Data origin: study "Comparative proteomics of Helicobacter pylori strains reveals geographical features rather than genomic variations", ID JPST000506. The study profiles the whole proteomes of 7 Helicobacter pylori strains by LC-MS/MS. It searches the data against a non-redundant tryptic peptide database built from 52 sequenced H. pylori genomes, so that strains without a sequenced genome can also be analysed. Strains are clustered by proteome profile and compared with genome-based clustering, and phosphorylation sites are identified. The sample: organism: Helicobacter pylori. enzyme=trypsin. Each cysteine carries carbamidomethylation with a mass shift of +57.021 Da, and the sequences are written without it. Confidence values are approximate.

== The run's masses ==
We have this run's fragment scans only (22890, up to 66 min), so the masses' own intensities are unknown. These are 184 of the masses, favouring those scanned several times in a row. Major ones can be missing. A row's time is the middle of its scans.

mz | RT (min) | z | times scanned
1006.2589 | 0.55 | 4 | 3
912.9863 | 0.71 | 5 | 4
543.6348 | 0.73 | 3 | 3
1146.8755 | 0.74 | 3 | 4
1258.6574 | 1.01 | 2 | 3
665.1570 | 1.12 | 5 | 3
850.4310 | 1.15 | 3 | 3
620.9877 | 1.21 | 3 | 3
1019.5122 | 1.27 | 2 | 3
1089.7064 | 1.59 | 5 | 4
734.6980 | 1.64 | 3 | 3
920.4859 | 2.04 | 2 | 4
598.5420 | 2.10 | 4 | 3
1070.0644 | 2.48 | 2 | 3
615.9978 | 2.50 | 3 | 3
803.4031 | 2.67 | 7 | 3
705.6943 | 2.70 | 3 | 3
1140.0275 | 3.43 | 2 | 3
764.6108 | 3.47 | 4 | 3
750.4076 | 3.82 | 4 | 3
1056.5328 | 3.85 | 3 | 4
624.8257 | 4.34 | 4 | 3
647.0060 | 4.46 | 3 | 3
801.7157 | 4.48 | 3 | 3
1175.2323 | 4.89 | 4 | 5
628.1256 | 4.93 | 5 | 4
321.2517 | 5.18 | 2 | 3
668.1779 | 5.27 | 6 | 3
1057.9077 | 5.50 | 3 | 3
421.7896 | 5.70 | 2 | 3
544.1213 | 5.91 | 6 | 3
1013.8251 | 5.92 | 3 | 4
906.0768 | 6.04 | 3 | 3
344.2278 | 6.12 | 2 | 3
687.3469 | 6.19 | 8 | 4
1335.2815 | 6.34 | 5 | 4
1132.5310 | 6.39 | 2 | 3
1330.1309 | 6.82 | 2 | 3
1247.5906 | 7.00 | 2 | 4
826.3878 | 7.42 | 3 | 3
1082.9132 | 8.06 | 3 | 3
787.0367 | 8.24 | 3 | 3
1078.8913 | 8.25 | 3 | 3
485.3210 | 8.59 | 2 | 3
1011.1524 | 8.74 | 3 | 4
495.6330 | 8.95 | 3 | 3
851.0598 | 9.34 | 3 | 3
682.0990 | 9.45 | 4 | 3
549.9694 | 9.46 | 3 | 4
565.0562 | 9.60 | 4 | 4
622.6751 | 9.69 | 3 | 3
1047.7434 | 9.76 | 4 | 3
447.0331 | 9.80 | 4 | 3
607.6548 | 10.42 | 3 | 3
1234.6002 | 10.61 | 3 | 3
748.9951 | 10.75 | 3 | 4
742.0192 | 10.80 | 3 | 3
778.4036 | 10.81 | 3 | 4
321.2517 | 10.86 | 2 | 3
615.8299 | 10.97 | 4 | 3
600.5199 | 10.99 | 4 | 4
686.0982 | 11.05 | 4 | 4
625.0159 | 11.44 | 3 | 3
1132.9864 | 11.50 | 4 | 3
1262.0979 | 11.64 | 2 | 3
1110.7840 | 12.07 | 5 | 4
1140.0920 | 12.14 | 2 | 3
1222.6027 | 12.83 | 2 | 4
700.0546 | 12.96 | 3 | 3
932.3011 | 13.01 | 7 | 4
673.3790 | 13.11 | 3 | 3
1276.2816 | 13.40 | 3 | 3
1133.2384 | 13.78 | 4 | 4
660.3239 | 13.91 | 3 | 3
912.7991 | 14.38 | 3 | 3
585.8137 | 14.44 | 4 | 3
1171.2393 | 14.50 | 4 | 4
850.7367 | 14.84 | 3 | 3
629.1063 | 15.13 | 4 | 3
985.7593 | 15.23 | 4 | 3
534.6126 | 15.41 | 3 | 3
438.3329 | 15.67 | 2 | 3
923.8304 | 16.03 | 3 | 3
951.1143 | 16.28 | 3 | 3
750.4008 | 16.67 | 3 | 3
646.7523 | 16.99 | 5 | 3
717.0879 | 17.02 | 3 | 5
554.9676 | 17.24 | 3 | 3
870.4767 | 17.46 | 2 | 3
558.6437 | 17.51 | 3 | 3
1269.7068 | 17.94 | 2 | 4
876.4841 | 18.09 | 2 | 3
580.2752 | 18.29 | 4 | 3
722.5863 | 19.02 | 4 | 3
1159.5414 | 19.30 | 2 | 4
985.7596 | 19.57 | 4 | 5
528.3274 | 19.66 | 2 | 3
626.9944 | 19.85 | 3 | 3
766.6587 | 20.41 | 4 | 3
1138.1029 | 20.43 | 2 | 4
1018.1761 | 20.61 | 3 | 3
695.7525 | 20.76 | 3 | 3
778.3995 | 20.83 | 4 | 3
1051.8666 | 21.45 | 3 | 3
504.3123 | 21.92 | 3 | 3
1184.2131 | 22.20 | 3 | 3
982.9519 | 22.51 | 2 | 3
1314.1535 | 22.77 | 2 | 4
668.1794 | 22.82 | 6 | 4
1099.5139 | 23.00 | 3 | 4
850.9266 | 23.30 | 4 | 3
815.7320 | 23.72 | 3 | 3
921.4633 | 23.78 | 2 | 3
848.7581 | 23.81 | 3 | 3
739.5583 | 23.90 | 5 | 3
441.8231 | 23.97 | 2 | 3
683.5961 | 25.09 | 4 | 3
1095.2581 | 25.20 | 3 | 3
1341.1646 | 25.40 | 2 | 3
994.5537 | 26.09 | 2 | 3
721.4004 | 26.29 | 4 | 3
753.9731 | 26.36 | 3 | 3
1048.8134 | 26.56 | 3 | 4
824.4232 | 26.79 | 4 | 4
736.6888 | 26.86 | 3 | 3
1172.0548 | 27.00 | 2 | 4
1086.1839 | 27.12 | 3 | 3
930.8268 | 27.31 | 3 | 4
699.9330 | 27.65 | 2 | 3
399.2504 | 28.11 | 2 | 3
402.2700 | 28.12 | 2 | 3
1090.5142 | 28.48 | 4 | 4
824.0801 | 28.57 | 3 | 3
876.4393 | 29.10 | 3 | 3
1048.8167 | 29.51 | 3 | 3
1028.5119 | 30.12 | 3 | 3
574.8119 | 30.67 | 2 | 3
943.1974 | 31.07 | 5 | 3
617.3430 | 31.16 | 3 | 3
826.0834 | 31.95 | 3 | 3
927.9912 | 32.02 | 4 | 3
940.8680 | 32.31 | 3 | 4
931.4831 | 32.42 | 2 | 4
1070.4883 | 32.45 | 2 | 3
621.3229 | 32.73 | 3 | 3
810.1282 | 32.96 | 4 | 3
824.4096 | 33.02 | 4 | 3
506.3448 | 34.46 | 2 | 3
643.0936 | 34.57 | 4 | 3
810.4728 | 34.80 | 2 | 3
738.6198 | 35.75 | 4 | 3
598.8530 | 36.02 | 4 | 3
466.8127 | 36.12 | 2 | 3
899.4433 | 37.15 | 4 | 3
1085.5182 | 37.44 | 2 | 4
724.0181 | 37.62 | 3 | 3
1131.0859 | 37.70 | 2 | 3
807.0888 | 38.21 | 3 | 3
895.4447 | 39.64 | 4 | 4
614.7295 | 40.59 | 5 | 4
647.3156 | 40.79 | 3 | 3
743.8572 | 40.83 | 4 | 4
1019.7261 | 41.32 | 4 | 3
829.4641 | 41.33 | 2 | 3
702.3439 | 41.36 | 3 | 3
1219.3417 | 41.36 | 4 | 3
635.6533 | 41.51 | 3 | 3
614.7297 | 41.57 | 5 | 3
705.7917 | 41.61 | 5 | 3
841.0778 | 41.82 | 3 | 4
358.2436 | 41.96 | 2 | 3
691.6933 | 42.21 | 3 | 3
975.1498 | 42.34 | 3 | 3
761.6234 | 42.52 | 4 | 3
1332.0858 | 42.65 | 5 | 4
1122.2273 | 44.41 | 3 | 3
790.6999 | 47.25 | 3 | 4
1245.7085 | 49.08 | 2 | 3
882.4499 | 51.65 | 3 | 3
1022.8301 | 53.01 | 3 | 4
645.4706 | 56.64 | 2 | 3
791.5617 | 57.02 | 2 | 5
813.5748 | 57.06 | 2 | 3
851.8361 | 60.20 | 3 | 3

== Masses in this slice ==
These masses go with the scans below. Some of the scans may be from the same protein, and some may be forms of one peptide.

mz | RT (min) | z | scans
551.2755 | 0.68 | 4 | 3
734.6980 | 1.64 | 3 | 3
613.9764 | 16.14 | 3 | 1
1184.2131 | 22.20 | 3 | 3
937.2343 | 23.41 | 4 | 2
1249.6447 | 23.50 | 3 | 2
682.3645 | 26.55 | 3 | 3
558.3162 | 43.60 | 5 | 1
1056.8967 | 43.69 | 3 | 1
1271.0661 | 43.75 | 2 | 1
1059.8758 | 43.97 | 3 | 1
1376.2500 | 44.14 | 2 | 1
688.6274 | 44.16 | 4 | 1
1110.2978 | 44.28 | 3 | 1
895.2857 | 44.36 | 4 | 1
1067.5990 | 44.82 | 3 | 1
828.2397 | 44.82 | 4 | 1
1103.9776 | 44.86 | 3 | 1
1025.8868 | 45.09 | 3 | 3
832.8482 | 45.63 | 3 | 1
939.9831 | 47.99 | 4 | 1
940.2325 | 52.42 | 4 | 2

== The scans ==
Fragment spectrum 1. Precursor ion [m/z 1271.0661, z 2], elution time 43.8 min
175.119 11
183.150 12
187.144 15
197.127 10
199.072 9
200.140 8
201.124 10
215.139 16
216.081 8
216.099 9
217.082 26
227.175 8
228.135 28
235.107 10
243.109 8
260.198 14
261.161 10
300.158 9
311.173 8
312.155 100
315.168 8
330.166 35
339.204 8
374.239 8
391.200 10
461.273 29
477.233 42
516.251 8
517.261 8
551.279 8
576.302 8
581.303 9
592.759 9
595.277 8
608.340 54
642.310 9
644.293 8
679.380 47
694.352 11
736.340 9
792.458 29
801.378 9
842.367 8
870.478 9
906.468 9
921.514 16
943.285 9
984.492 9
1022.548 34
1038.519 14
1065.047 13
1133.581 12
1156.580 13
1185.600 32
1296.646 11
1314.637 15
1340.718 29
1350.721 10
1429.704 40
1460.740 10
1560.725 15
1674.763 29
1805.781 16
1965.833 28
Suggested sequence: DTLFVCMNMDEYTELAFSNLK (0.99)
Peak labels:
- 187.144: internal TL-CO
- 197.127: internal TL-H2O
- 199.072: b2-H2O
- 200.140: internal NL-CO
- 215.139: internal TL
- 217.082: b2
- 228.135: internal NL
- 235.107: internal FS
- 260.198: y2
- 261.161: internal LF
- 312.155: b3-H2O
- 315.168: internal SNL
- 330.166: b3
- 374.239: y3
- 461.273: y4
- 477.233: b4
- 576.302: b5
- 608.340: y5
- 679.380: y6
- 736.340: b6
- 792.458: y7
- 921.514: y8
- 1022.548: y9
- 1185.600: y10
- 1296.646: y11-H2O
- 1314.637: y11
- 1429.704: y12
- 1560.725: y13
- 1674.763: y14
- 1805.781: y15
- 1965.833: y16

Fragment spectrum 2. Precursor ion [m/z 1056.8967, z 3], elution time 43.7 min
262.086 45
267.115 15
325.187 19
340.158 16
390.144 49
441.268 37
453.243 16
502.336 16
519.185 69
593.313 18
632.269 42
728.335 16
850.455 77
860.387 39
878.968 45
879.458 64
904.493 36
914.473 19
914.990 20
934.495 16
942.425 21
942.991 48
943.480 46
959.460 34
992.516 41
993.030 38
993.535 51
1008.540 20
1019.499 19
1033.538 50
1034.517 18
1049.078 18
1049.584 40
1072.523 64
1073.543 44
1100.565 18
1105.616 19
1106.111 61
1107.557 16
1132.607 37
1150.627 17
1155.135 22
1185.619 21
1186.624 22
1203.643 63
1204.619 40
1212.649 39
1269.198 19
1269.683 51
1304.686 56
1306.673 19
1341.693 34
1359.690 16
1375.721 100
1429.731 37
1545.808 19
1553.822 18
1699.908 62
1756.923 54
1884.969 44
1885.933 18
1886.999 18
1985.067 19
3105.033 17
Suggested sequence: M(ox)NQEILDVLIVGAGPGGIATAVECEIAGVKK (0.99)
Peak labels:
- 262.086: b2
- 325.187: internal PGGI
- 390.144: b3
- 441.268: internal ILDV
- 502.336: y5
- 519.185: b4
- 593.313: y11-H2O^2
- 632.269: b5
- 728.335: b6-NH3
- 850.455: y17^2
- 860.387: b7
- 878.968: y18^2
- 904.493: y8
- 914.473: y19^2
- 934.495: y20-NH3^2
- 942.425: b8-NH3
- 942.991: y20^2
- 959.460: b8
- 992.516: y21^2
- 1008.540: b9-CH4SO
- 1033.538: y9
- 1049.078: y22^2
- 1049.584: y22^2 iso1
- 1072.523: b9
- 1105.616: y23^2
- 1132.607: y10
- 1155.135: y24^2
- 1185.619: b10
- 1186.624: y11-NH3
- 1203.643: y11
- 1212.649: y25^2
- 1269.198: y26^2
- 1304.686: y12
- 1341.693: b12
- 1375.721: y13
- 1545.808: y15
- 1699.908: y17
- 1756.923: y18
- 1884.969: y20

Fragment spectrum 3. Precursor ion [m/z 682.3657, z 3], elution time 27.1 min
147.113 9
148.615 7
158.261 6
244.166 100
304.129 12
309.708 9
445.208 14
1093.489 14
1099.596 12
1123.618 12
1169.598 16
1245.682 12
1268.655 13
Suggested sequence: YKATLALDLANFSAHANPK (0.60); or something else (0.40)
Peak labels:
- 147.113: y1
- 244.166: y2
- 1169.598: y11

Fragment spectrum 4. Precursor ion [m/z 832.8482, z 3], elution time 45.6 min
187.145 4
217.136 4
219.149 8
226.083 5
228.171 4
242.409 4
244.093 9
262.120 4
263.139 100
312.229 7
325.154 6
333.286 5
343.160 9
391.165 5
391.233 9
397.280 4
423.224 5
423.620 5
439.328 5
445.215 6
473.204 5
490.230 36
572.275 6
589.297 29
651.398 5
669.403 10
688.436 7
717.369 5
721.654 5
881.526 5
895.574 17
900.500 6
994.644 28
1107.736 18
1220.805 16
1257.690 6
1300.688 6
Suggested sequence: VFNEVPTILMILIVILVVVKPF (0.90)
Peak labels:
- 219.149: a2
- 226.083: internal NE-H2O
- 228.171: internal VK
- 244.093: internal NE
- 262.120: internal FN
- 263.139: y2
- 312.229: internal LVV
- 343.160: internal NEV
- 391.233: y3
- 439.328: internal ILIV
- 473.204: b4-NH3
- 490.230: b4
- 572.275: b5-NH3
- 589.297: b5
- 669.403: internal PTILMI
- 688.436: y6
- 1257.690: b11

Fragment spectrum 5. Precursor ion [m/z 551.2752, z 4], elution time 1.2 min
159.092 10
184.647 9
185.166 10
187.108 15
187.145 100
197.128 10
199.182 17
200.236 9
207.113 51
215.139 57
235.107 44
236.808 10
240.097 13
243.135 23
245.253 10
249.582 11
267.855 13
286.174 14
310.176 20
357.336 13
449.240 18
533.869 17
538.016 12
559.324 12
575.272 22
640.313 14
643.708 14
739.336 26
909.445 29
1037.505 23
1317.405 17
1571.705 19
Suggested sequence: TLAYMTELIEQGIHEYYK (0.45); or TLAYMTEIIEQGIHEYYK (0.45)
Peak labels (top candidate):
- 187.145: a2
- 197.128: b2-H2O
- 207.113: internal AY-CO
- 215.139: b2
- 235.107: internal AY
- 243.135: internal EL
- 286.174: b3
- 310.176: y2
- 449.240: b4
- 575.272: y9-NH3^2
- 640.313: y10^2
- 739.336: y5
- 909.445: y7
- 1037.505: y8

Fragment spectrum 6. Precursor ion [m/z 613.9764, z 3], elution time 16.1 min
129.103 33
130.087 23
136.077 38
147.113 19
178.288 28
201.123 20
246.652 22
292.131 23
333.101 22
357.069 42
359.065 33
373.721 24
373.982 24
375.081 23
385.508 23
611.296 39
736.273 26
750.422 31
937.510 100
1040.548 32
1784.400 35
Suggested sequence: unknown

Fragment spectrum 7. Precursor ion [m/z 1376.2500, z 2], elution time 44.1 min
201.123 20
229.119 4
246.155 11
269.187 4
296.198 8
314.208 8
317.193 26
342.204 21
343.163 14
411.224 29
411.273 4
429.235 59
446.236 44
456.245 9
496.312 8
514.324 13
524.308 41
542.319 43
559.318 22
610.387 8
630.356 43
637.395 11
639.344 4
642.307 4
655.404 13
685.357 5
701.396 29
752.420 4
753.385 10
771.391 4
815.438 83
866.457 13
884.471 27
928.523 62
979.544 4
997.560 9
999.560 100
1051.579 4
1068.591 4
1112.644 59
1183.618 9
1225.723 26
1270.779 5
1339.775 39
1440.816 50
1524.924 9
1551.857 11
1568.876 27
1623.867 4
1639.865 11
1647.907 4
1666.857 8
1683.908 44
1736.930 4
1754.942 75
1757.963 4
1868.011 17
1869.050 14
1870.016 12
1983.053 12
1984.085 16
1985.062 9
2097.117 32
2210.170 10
Suggested sequence: SILDIINDIADQTNLLALNAAIEAAR (0.99)
Peak labels:
- 201.123: b2
- 229.119: internal LD
- 246.155: y2
- 296.198: b3-H2O
- 314.208: b3
- 317.193: y3
- 342.204: internal ILD
- 343.163: internal IND
- 411.224: b4-H2O
- 429.235: b4
- 446.236: y4
- 456.245: internal DIIN
- 514.324: a5
- 524.308: b5-H2O
- 542.319: b5
- 559.318: y5
- 630.356: y6
- 637.395: b6-H2O
- 655.404: b6
- 701.396: y7
- 752.420: b7-NH3
- 815.438: y8
- 866.457: b8-H2O
- 884.471: b8
- 928.523: y9
- 979.544: b9-H2O
- 997.560: b9
- 999.560: y10
- 1051.579: b10-NH3
- 1068.591: b10
- 1112.644: y11
- 1183.618: b11
- 1225.723: y12
- 1339.775: y13
- 1440.816: y14
- 1551.857: y15-NH3
- 1568.876: y15
- 1639.865: b15
- 1666.857: y16-NH3
- 1683.908: y16
- 1736.930: y17-H2O
- 1754.942: y17
- 1868.011: y18
- 1983.053: y19
- 2097.117: y20
- 2210.170: y21

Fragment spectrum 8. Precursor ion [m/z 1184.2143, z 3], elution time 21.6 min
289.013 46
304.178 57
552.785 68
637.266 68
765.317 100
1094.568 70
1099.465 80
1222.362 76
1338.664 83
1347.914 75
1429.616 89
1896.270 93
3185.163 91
Suggested sequence: DNETFHLMEQLATQGAEANISMQLIQM(ox)EGER (0.60); or something else (0.40)
Peak labels:
- 637.266: y5
- 765.317: y6
- 1099.465: b9-H2O
- 1429.616: b12

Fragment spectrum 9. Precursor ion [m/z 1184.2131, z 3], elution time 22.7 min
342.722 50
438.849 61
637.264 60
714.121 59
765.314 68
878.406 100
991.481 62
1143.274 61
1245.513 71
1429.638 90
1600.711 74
Suggested sequence: DNETFHLMEQLATQGAEANISMQLIQM(ox)EGER (0.60); or something else (0.40)
Peak labels:
- 637.264: y5
- 765.314: y6
- 878.406: y7
- 991.481: y8
- 1245.513: b10
- 1429.638: b12

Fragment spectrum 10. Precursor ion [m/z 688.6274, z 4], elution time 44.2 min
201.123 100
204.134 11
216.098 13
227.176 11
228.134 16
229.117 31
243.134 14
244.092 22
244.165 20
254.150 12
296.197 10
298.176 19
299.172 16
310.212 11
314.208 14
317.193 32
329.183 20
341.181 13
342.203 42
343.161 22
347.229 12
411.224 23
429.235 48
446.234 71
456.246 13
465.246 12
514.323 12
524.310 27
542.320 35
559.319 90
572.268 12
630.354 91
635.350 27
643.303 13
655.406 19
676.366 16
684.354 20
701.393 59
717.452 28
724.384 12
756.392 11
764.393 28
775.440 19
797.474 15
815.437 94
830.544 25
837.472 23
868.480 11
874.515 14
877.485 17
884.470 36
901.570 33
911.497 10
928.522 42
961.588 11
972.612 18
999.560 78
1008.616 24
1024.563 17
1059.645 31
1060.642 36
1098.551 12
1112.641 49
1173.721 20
The same neutral mass as scan 7, at another charge and at about the same time. Recurring here: scan 7's y4, y5, y6, y7, y8, y9, y10 and y11.
Suggested sequence: SILDIINDIADQTNLLALNAAIEAAR (0.99)
Peak labels:
- 201.123: b2
- 216.098: internal TN
- 227.176: internal IL
- 228.134: internal IN
- 229.117: internal LD
- 243.134: internal IE
- 244.092: internal DQ
- 296.197: b3-H2O
- 299.172: internal ALN
- 314.208: b3
- 317.193: y3
- 329.183: internal TNL
- 342.203: internal ILD
- 343.161: internal IND
- 411.224: b4-H2O
- 429.235: b4
- 446.234: y4
- 456.246: y9-NH3^2
- 514.323: a5
- 524.310: b5-H2O
- 542.320: b5
- 559.319: y5
- 630.354: y6
- 655.406: b6
- 701.393: y7
- 815.437: y8
- 884.470: b8
- 911.497: y9-NH3
- 928.522: y9
- 999.560: y10
- 1112.641: y11
Further peaks fit a co-eluting peptide: TTLSAAISAVLSLK, charge 2, m/z 687.91; its peaks: y3 347.229, y7 717.452, y9 901.570, y10 972.612, y11 1059.645

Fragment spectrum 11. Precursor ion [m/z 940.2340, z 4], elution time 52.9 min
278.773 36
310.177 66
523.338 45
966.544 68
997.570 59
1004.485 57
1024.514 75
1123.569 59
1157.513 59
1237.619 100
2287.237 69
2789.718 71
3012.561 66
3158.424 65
Suggested sequence: DLSSEHIEIVNPEMPLATINEDAQLNFSLIIYK via the M+1 peak (0.55); or something else (0.45)
Peak labels:
- 310.177: y2
- 997.570: y8
- 1024.514: b9
- 1123.569: b10
- 1237.619: b11

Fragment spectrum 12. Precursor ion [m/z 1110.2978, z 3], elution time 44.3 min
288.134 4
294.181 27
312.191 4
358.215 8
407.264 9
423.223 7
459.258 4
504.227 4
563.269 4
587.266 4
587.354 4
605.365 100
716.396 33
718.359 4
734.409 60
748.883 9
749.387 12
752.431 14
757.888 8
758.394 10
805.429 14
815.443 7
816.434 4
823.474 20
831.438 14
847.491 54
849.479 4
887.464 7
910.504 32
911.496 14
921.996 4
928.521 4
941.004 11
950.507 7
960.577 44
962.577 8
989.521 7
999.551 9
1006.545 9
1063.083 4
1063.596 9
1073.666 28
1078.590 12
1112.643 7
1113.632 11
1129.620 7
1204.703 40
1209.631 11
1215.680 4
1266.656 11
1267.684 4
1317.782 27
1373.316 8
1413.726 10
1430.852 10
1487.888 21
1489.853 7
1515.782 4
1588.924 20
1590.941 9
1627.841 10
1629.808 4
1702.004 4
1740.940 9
Suggested sequence: KLYSFIASPAMGFTLITGILMLLIEPTLFK (0.50); or KLYSFIASPAMGFTIITGILMLLIEPTLFK (0.50)
Peak labels (top candidate):
- 294.181: y2
- 312.191: internal PTL
- 358.215: internal ILM
- 407.264: y3
- 459.258: internal PTLF
- 504.227: internal PAMGF
- 587.354: y5-H2O
- 605.365: y5
- 716.396: y6-H2O
- 734.409: y6
- 748.883: b14-H2O^2
- 749.387: b14-NH3^2
- 752.431: b6
- 757.888: b14^2
- 758.394: b14^2 iso1
- 805.429: b15-H2O^2
- 823.474: b7
- 847.491: y7
- 910.504: b8
- 941.004: b18-H2O^2
- 960.577: y8
- 1006.545: b19^2
- 1063.083: b20^2
- 1073.666: y9
- 1078.590: b10
- 1204.703: y10
- 1209.631: b11
- 1266.656: b12
- 1317.782: y11
- 1413.726: b13
- 1430.852: y12
- 1487.888: y13
- 1588.924: y14
- 1627.841: b15
- 1702.004: y15
- 1740.940: b16

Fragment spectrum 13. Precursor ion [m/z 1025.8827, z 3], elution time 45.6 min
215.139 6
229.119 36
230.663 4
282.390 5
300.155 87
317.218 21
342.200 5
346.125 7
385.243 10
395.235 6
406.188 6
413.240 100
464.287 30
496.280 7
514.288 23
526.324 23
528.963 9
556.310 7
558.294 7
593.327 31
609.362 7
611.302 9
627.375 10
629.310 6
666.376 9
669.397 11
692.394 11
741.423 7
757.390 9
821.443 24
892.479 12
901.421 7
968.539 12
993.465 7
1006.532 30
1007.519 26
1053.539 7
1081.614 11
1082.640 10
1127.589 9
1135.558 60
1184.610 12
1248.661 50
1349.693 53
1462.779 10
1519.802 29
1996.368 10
Suggested sequence: IDAIVPFNVLGLEDFECIVSVELDKLK (0.60); or something else (0.40)
Peak labels:
- 229.119: b2
- 300.155: b3
- 342.200: internal VEL
- 385.243: a4
- 413.240: b4
- 609.362: b6

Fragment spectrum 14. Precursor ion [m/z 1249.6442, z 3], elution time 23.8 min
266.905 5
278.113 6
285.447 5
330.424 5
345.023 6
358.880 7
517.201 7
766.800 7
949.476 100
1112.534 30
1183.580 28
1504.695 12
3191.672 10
Suggested sequence: LILPSMIEHDQGTIINLGSIAGTYPYPGGNVYGASK (0.60); or something else (0.40)
Peak labels:
- 949.476: y10
- 1112.534: y11

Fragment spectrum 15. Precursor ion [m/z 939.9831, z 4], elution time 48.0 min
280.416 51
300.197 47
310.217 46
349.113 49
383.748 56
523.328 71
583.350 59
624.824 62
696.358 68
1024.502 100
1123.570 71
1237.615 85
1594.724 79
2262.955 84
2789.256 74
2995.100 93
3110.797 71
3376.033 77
Suggested sequence: DLSSEHIEIVNPEMPLATINEDAQLNFSLIIYK (0.60); or something else (0.40)
Peak labels:
- 1024.502: b9
- 1123.570: b10
- 1237.615: b11
- 1594.724: b14

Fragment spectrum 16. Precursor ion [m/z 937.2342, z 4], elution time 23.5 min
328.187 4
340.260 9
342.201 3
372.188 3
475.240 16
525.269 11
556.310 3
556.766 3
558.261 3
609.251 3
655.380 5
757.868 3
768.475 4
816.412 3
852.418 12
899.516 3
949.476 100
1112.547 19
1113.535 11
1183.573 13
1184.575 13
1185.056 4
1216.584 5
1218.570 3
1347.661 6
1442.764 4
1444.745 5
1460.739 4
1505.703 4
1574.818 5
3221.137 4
Suggested sequence: LILPSM(ox)IEHNHGTIINLGSIAGTYAYPGGNVYGASK via the M+1 peak (0.40); or LILPSMIEHNQGTIINLGSIAGTYPYPGGNVYGASK (0.20); or something else (0.40)
Peak labels (top candidate):
- 340.260: b3
- 372.188: internal NLGS
- 475.240: y10^2
- 525.269: y5
- 556.766: y11^2
- 852.418: y9
- 949.476: y10
- 1112.547: y11
- 1183.573: y12
- 1184.575: y12 iso1

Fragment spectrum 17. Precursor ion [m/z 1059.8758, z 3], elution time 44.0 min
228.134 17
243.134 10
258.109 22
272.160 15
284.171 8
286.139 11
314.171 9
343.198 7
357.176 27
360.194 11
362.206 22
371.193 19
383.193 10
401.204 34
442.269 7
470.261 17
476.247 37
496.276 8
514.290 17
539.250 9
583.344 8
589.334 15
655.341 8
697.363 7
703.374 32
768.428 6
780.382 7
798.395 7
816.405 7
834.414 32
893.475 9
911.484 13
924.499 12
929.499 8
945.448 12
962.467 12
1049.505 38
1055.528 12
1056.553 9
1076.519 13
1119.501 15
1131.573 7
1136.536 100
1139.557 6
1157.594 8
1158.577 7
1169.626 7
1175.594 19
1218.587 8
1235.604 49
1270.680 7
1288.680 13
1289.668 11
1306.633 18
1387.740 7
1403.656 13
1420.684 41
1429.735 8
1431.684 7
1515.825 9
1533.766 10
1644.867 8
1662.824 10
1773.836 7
Suggested sequence: SLAEINSTIM(ox)VIVQEINAVSSQMNLNSQK (0.99)
Peak labels:
- 228.134: internal IN
- 243.134: internal EI
- 258.109: internal QE
- 272.160: b3
- 314.171: internal LAE
- 357.176: internal EIN
- 360.194: internal IM(ox)V
- 362.206: y3
- 371.193: internal QEI
- 383.193: b4-H2O
- 401.204: b4
- 470.261: internal IVQE
- 476.247: y4
- 496.276: b5-H2O
- 514.290: b5
- 589.334: y5
- 697.363: b7-H2O
- 703.374: y6
- 798.395: b8-H2O
- 816.405: b8
- 834.414: y7
- 911.484: b9-H2O
- 929.499: b9
- 945.448: y8-NH3
- 962.467: y8
- 1049.505: y9
- 1076.519: b10
- 1119.501: y10-NH3
- 1136.536: y10
- 1157.594: b11-H2O
- 1158.577: b11-NH3
- 1175.594: b11
- 1218.587: y11-NH3
- 1235.604: y11
- 1270.680: b12-H2O
- 1288.680: b12
- 1306.633: y12
- 1387.740: b13
- 1403.656: y13-NH3
- 1420.684: y13
- 1515.825: b14
- 1533.766: y14
- 1644.867: b15
- 1662.824: y15
- 1773.836: y16-NH3

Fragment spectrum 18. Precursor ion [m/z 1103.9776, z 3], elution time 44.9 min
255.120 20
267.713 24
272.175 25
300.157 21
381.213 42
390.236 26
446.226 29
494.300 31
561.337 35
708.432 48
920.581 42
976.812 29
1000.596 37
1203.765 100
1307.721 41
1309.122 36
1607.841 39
Suggested sequence: VFDENTTKLFLWILTATIALVVLTLIYAK (0.60); or something else (0.40)
Peak labels:
- 381.213: y3
- 390.236: internal LIY
- 494.300: y4
- 708.432: y6
- 920.581: y8
- 1203.765: y11
- 1607.841: b13

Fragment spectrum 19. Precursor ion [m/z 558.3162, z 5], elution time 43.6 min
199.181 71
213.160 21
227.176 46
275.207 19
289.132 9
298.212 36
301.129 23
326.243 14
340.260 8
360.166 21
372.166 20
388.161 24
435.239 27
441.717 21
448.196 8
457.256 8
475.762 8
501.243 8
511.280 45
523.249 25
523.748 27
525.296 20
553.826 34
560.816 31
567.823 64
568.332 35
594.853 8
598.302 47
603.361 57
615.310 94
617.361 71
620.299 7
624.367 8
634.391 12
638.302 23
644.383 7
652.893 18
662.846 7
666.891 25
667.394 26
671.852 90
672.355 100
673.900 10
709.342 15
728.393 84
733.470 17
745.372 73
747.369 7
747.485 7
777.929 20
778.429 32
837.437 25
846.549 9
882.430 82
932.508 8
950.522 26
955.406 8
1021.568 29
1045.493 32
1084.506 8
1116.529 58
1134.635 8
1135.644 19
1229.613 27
Suggested sequence: SGGWLHAKLALVVLLLAYHFYCKK (0.99)
Peak labels:
- 199.181: internal LL-CO
- 213.160: internal LV
- 227.176: internal LL
- 275.207: y2
- 289.132: internal CK
- 298.212: internal LAL
- 301.129: internal YH
- 326.243: internal VLL
- 340.260: internal LLL
- 360.166: a4
- 372.166: internal AYH
- 388.161: b4
- 435.239: y3
- 441.717: y6^2
- 448.196: internal YHF
- 475.762: b9^2
- 501.243: b5
- 511.280: b10^2
- 523.249: y7^2
- 523.748: y7^2 iso1
- 567.823: b11^2
- 598.302: y4
- 615.310: y9^2
- 617.361: b12^2
- 620.299: b6-H2O
- 638.302: b6
- 666.891: b13^2
- 667.394: b13^2 iso1
- 671.852: y10^2
- 672.355: y10^2 iso1
- 709.342: b7
- 728.393: y11^2
- 745.372: y5
- 777.929: y12^2
- 778.429: y12^2 iso1
- 837.437: b8
- 882.430: y6
- 932.508: b9-H2O
- 950.522: b9
- 1021.568: b10
- 1045.493: y7
- 1116.529: y8
- 1134.635: b11
- 1135.644: y19-NH3^2
- 1229.613: y9

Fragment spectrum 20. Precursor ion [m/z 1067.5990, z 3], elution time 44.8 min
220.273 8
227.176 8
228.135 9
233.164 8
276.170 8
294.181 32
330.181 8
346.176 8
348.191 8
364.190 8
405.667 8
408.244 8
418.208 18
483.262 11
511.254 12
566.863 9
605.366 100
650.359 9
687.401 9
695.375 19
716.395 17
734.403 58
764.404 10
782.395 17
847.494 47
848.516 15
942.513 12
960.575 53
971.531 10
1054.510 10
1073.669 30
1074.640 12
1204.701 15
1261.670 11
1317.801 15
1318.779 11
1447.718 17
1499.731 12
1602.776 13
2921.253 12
Suggested sequence: LYSFIASPAMGFTLITGILMLLIEPTLFK (0.45); or LYSFIASPAMGFTIITGILMLLIEPTLFK (0.45)
Peak labels (top candidate):
- 227.176: internal LI
- 276.170: y2-H2O
- 294.181: y2
- 330.181: internal SFI-H2O
- 346.176: b3-H2O
- 348.191: internal SFI
- 364.190: b3
- 483.262: a4
- 511.254: b4
- 605.366: y5
- 695.375: b6
- 716.395: y6-H2O
- 734.403: y6
- 764.404: b7-H2O
- 782.395: b7
- 847.494: y7
- 960.575: y8
- 1073.669: y9
- 1204.701: y10
- 1317.801: y11
- 1499.731: b14

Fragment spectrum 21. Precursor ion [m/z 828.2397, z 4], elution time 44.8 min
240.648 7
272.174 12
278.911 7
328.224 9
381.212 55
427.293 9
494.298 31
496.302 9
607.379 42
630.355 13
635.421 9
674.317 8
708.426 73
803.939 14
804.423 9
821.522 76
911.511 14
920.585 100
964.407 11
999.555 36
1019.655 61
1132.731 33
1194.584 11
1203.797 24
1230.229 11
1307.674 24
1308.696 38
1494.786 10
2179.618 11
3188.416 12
Suggested sequence: VFDENTTKLFLWILTATIALVVLTLIYAK (0.80); or VFNENTTKLFLWILTATIALVVLTLIYAK via the M+1 peak (0.10)
Peak labels (top candidate):
- 328.224: internal ILT
- 381.212: y3
- 427.293: internal VLTL
- 494.298: y4
- 607.379: y5
- 708.426: y6
- 804.423: b13^2
- 821.522: y7
- 911.511: b15^2
- 920.585: y8
- 1019.655: y9
- 1132.731: y10
- 1308.696: b11
- 1494.786: b12

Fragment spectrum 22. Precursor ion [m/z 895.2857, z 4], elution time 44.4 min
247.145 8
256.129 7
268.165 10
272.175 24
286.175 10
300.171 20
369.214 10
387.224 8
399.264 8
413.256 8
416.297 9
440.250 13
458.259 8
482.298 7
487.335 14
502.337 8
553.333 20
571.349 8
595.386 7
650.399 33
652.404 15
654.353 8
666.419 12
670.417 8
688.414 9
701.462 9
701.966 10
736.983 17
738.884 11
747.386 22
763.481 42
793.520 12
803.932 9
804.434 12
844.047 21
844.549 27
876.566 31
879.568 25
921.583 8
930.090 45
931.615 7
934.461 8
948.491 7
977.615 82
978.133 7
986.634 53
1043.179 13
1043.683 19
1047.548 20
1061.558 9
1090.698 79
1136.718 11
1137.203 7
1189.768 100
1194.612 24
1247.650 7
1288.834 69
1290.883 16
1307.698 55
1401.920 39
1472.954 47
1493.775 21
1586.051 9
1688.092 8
Suggested sequence: VFNENTTKLFLWILTATIALVVLTLIYAKLR (0.99)
Peak labels:
- 247.145: b2
- 268.165: internal LTA-H2O
- 272.175: internal LW-CO
- 286.175: internal LTA
- 300.171: internal LW
- 387.224: internal LTAT
- 413.256: internal LWI
- 416.297: y3
- 487.335: y4
- 502.337: internal KLFL
- 595.386: y10^2
- 650.399: y5
- 654.353: b11^2
- 701.462: y12^2
- 701.966: y12^2 iso1
- 736.983: y13^2
- 738.884: b12-NH3^2
- 747.386: b12^2
- 763.481: y6
- 793.520: y14^2
- 803.932: b13^2
- 804.434: b13^2 iso1
- 844.047: y15^2
- 844.549: y15^2 iso1
- 876.566: y7
- 879.568: y16^2
- 921.583: y17-NH3^2
- 930.090: y17^2
- 934.461: b8
- 977.615: y8
- 986.634: y18^2
- 1043.179: y19^2
- 1043.683: y19^2 iso1
- 1047.548: b9
- 1090.698: y9
- 1189.768: y10
- 1194.612: b10
- 1288.834: y11
- 1307.698: b11
- 1401.920: y12
- 1472.954: y13
- 1493.775: b12
- 1586.051: y14

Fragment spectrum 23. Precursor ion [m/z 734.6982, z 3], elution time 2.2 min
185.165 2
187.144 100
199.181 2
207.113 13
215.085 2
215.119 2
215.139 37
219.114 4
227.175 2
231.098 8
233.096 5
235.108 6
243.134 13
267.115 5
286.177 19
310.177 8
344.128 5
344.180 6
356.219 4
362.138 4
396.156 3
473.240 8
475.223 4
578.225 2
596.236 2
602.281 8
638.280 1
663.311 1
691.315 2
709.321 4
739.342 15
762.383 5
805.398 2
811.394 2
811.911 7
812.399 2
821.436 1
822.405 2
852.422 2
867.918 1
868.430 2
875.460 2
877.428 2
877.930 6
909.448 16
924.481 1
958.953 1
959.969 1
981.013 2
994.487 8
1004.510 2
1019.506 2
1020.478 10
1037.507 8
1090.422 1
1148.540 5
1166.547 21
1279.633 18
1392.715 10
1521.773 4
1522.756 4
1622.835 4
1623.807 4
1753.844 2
Suggested sequence: TLAYMTELIEQGIHEYYK (0.50); or TLAYMTEIIEQGIHEYYK (0.50)
Peak labels (top candidate):
- 187.144: a2
- 199.181: internal LI-CO
- 207.113: internal AY-CO
- 215.085: internal MT-H2O
- 215.139: b2
- 227.175: internal LI
- 231.098: internal TE
- 233.096: internal MT
- 235.108: internal AY
- 243.134: internal EL
- 286.177: b3
- 310.177: y2
- 344.128: internal MTE-H2O
- 344.180: internal TEL
- 356.219: internal ELI
- 362.138: internal MTE
- 396.156: internal YMT
- 473.240: y3
- 475.223: internal MTEL
- 602.281: y4
- 663.311: b6-H2O
- 739.342: y5
- 811.911: y13^2
- 852.422: y6
- 868.430: y14-H2O^2
- 877.428: y14^2
- 909.448: y7
- 958.953: y15^2
- 994.487: y16^2
- 1019.506: y8-H2O
- 1020.478: y8-NH3
- 1037.507: y8
- 1148.540: y9-H2O
- 1166.547: y9
- 1279.633: y10
- 1392.715: y11
- 1521.773: y12
- 1753.844: y14

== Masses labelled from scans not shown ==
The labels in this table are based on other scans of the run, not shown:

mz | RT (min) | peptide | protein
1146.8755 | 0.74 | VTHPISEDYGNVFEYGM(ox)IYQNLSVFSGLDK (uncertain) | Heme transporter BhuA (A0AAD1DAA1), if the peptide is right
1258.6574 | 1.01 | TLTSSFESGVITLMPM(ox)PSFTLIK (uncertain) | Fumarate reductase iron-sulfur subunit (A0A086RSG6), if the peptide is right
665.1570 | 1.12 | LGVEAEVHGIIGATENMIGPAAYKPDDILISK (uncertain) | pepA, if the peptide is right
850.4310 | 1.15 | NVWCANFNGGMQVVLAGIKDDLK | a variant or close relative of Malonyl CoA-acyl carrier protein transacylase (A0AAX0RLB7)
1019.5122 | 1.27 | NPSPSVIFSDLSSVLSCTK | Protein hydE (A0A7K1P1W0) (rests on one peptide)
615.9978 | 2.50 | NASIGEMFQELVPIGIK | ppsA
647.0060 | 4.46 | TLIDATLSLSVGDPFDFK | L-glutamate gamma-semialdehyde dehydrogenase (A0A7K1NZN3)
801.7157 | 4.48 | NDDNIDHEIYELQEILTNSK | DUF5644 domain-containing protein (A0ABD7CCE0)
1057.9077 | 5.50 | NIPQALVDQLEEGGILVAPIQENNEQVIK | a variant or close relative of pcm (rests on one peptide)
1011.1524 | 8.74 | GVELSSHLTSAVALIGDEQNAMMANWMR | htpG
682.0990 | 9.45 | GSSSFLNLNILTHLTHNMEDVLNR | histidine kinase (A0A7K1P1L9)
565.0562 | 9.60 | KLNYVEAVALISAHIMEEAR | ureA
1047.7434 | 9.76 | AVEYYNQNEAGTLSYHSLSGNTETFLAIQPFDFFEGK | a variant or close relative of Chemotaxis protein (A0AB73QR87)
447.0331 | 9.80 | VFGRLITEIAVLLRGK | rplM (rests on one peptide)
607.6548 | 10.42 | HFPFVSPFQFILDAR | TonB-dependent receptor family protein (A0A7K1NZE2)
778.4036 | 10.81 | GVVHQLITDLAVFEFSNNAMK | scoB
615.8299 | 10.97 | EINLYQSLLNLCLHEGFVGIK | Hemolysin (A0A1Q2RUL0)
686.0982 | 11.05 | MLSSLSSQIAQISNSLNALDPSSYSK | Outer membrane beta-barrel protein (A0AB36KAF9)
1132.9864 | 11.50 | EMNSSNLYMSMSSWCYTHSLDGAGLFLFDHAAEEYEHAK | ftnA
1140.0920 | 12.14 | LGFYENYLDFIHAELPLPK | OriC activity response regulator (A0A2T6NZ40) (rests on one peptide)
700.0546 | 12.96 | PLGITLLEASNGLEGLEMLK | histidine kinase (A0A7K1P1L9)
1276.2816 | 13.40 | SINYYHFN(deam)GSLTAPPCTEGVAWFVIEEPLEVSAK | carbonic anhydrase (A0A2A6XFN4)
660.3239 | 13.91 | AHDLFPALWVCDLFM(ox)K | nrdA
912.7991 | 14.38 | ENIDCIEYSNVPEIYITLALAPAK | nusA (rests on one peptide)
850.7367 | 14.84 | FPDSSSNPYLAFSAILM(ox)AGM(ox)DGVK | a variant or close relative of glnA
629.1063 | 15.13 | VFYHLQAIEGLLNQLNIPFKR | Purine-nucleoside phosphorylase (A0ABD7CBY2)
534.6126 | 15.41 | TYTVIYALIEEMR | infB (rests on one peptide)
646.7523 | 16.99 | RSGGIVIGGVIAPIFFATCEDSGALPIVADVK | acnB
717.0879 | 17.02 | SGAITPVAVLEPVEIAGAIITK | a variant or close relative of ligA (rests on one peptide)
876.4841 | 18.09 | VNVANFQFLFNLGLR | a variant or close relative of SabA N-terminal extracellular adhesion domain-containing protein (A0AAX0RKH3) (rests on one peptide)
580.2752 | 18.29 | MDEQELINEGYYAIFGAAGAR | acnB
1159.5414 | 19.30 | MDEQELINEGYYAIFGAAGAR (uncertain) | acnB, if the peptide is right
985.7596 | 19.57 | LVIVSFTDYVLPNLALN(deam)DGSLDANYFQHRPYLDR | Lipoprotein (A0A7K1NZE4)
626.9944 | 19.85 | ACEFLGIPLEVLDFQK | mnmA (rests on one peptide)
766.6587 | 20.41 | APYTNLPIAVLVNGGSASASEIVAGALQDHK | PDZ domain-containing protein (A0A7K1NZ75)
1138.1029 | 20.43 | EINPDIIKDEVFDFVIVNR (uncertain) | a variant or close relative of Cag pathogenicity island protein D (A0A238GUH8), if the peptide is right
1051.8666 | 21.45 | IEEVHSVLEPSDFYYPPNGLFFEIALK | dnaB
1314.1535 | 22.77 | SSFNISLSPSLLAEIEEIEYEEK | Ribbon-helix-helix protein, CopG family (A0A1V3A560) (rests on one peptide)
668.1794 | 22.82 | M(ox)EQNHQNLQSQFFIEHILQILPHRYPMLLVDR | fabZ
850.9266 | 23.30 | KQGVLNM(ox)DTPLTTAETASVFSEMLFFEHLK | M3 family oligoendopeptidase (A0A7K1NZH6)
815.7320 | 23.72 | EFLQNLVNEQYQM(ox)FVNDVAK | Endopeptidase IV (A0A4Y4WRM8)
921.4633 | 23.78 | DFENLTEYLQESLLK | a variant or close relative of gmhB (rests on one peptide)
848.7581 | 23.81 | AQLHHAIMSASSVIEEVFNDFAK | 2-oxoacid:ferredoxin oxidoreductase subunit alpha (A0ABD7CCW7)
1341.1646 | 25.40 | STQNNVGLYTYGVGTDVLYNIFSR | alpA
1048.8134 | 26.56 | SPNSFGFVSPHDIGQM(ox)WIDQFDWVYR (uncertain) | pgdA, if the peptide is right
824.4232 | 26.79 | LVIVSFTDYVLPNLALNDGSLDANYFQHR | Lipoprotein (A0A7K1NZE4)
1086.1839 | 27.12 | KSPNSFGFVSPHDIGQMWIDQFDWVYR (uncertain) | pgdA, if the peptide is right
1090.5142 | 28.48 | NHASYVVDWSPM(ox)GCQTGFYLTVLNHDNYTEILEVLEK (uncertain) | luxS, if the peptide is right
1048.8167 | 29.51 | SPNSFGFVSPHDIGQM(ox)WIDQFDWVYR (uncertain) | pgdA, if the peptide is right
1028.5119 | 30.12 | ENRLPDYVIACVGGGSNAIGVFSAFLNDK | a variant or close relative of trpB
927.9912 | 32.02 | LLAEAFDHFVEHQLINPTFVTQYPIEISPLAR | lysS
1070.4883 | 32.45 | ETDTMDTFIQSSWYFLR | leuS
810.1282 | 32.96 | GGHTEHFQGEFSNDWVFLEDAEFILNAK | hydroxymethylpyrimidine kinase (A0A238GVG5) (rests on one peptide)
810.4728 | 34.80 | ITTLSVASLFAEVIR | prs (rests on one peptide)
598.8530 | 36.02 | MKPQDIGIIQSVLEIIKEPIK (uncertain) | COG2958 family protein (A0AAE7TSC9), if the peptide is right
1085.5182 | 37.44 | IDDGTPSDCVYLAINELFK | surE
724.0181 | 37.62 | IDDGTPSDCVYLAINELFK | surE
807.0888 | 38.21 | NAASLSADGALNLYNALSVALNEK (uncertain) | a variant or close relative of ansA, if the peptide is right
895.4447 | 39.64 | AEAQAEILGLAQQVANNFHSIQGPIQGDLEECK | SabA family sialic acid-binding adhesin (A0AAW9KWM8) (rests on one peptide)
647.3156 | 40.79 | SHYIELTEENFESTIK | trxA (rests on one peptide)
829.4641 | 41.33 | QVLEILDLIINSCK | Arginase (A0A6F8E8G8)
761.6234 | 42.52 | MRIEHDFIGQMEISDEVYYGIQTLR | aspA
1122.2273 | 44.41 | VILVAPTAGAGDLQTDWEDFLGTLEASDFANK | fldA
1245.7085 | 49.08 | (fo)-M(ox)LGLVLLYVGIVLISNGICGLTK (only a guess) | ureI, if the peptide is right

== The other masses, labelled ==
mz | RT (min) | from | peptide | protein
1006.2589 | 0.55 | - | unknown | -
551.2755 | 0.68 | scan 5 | TLAYMTELIEQGIHEYYK (I or L uncertain) | a variant or close relative of Chemotaxis protein (A0AAE5U7Q5)
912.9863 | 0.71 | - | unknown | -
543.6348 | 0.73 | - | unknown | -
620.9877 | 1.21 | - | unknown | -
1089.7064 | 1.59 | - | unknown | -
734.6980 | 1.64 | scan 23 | TLAYMTELIEQGIHEYYK (I or L uncertain) | a variant or close relative of Chemotaxis protein (A0AAE5U7Q5)
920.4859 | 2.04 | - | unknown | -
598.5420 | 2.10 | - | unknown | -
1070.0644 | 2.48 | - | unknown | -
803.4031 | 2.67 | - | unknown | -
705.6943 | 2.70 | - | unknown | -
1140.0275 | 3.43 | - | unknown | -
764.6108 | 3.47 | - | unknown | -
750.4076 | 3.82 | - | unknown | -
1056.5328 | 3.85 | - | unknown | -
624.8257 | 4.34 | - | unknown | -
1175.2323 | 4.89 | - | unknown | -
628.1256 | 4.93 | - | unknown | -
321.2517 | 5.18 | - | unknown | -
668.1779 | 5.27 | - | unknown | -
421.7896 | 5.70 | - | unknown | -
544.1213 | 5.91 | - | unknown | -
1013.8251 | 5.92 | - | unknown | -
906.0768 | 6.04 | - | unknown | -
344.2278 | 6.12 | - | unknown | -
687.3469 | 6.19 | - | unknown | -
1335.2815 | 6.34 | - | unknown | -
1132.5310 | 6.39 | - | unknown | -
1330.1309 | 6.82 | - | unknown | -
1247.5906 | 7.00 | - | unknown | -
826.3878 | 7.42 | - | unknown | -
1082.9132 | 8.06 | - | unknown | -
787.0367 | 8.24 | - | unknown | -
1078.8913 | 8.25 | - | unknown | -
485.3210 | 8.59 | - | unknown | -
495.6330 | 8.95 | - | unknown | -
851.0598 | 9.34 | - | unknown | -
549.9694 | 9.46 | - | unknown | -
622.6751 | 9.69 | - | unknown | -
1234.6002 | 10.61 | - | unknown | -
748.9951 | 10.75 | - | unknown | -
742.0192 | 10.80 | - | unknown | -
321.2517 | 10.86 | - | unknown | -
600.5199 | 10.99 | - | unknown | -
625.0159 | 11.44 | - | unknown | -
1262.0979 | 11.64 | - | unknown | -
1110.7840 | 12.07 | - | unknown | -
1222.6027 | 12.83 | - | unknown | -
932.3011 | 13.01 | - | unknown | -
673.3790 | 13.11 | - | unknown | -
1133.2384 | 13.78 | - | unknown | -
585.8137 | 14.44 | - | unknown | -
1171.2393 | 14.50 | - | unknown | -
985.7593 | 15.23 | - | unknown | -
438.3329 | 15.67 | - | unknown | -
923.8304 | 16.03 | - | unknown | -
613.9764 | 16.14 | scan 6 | unknown | -
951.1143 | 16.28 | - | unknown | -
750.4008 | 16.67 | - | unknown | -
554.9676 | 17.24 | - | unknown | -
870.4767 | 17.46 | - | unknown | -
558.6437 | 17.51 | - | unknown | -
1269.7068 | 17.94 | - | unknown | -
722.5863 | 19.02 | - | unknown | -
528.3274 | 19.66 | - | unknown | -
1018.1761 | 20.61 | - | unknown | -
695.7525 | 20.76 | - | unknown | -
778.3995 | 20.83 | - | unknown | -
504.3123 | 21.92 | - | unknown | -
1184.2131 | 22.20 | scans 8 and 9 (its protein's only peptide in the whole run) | DNETFHLMEQLATQGAEANISMQLIQM(ox)EGER (uncertain) | a variant or close relative of lepB, if the peptide is right (rests on one peptide)
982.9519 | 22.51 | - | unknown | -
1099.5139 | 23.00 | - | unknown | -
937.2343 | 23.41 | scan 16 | LILPSM(ox)IEHNHGTIINLGSIAGTYAYPGGNVYGASK via the M+1 peak (only a guess) | -
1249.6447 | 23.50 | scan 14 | LILPSMIEHDQGTIINLGSIAGTYPYPGGNVYGASK (uncertain) | SDR family oxidoreductase (A0A438Y0S4) (or a close relative), if the peptide is right
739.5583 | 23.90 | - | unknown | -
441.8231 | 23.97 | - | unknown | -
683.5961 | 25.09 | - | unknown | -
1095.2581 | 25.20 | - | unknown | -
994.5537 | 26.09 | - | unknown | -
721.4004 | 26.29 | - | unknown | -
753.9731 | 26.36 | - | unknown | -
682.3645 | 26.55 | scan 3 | YKATLALDLANFSAHANPK (uncertain) | a variant or close relative of Aminotransferase class V-fold PLP-dependent enzyme (A0A7K1P104), if the peptide is right
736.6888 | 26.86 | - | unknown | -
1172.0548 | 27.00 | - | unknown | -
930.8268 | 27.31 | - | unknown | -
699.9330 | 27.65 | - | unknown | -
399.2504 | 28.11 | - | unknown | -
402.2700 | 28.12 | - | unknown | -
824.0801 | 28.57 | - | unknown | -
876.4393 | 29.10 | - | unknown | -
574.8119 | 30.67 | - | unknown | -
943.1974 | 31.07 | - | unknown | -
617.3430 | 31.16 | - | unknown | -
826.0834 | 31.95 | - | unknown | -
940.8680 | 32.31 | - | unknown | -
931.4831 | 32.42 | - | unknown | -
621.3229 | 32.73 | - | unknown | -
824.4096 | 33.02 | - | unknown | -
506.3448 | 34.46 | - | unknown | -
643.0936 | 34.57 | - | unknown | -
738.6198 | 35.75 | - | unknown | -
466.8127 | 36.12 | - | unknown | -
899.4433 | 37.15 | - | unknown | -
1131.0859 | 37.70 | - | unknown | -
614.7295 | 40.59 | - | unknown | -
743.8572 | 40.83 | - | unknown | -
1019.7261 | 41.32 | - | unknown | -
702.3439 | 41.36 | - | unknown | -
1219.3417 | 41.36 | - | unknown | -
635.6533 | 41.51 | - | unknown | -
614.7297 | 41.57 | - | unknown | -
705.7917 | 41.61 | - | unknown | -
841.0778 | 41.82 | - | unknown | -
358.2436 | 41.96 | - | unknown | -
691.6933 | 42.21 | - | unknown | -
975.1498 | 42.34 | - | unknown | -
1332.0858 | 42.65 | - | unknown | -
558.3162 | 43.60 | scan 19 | SGGWLHAKLALVVLLLAYHFYCKK | HP_1484
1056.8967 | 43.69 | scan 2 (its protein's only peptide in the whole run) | M(ox)NQEILDVLIVGAGPGGIATAVECEIAGVKK | Pyridine nucleotide-disulfide oxidoreductase (A0AB36KC76) (rests on one peptide)
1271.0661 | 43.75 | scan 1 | DTLFVCMNMDEYTELAFSNLK | rplD
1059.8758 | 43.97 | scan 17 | SLAEINSTIM(ox)VIVQEINAVSSQMNLNSQK | Chemotaxis protein (A0AAE5U7Q5)
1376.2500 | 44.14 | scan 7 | SILDIINDIADQTNLLALNAAIEAAR | Chemotaxis protein (A0AAE5U7Q5)
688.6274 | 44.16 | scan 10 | SILDIINDIADQTNLLALNAAIEAAR | Chemotaxis protein (A0AAE5U7Q5)
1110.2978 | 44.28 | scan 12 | KLYSFIASPAMGFTLITGILMLLIEPTLFK (I or L uncertain) | HP_1484
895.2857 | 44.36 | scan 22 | VFNENTTKLFLWILTATIALVVLTLIYAKLR | Chemotaxis protein (A0AAE5U7Q5)
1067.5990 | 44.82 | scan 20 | LYSFIASPAMGFTLITGILMLLIEPTLFK (I or L uncertain) | HP_1484
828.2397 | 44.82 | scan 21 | VFDENTTKLFLWILTATIALVVLTLIYAK (uncertain) | Chemotaxis protein (A0AAE5U7Q5) (or a close relative), if the peptide is right
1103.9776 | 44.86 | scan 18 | VFDENTTKLFLWILTATIALVVLTLIYAK (uncertain) | Chemotaxis protein (A0AAE5U7Q5) (or a close relative), if the peptide is right
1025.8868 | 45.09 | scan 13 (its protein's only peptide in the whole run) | IDAIVPFNVLGLEDFECIVSVELDKLK (uncertain) | a variant or close relative of Chaperone protein ClpB (A0AB37V0S0), if the peptide is right (rests on one peptide)
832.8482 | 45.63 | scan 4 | VFNEVPTILMILIVILVVVKPF | a variant or close relative of HP_1484
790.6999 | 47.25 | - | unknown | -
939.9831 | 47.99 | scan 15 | DLSSEHIEIVNPEMPLATINEDAQLNFSLIIYK (uncertain) | a variant or close relative of rpoA, if the peptide is right
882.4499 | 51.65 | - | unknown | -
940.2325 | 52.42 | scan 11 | DLSSEHIEIVNPEMPLATINEDAQLNFSLIIYK via the M+1 peak (uncertain) | a variant or close relative of rpoA, if the peptide is right
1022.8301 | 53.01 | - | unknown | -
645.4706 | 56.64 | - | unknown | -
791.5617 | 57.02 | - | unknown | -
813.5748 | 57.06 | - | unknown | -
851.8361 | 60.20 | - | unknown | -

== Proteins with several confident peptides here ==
- Scans 4, 12, 19 and 20: 4 peptides of Protoporphyrinogen IX oxidase (HP_1484, O26018) or of its close relatives.
- Scans 5, 7, 10, 17, 22 and 23: 4 peptides of Chemotaxis protein (BB406_02945, A0AAE5U7Q5) or of its close relatives. Scans 18 and 21 may belong here too.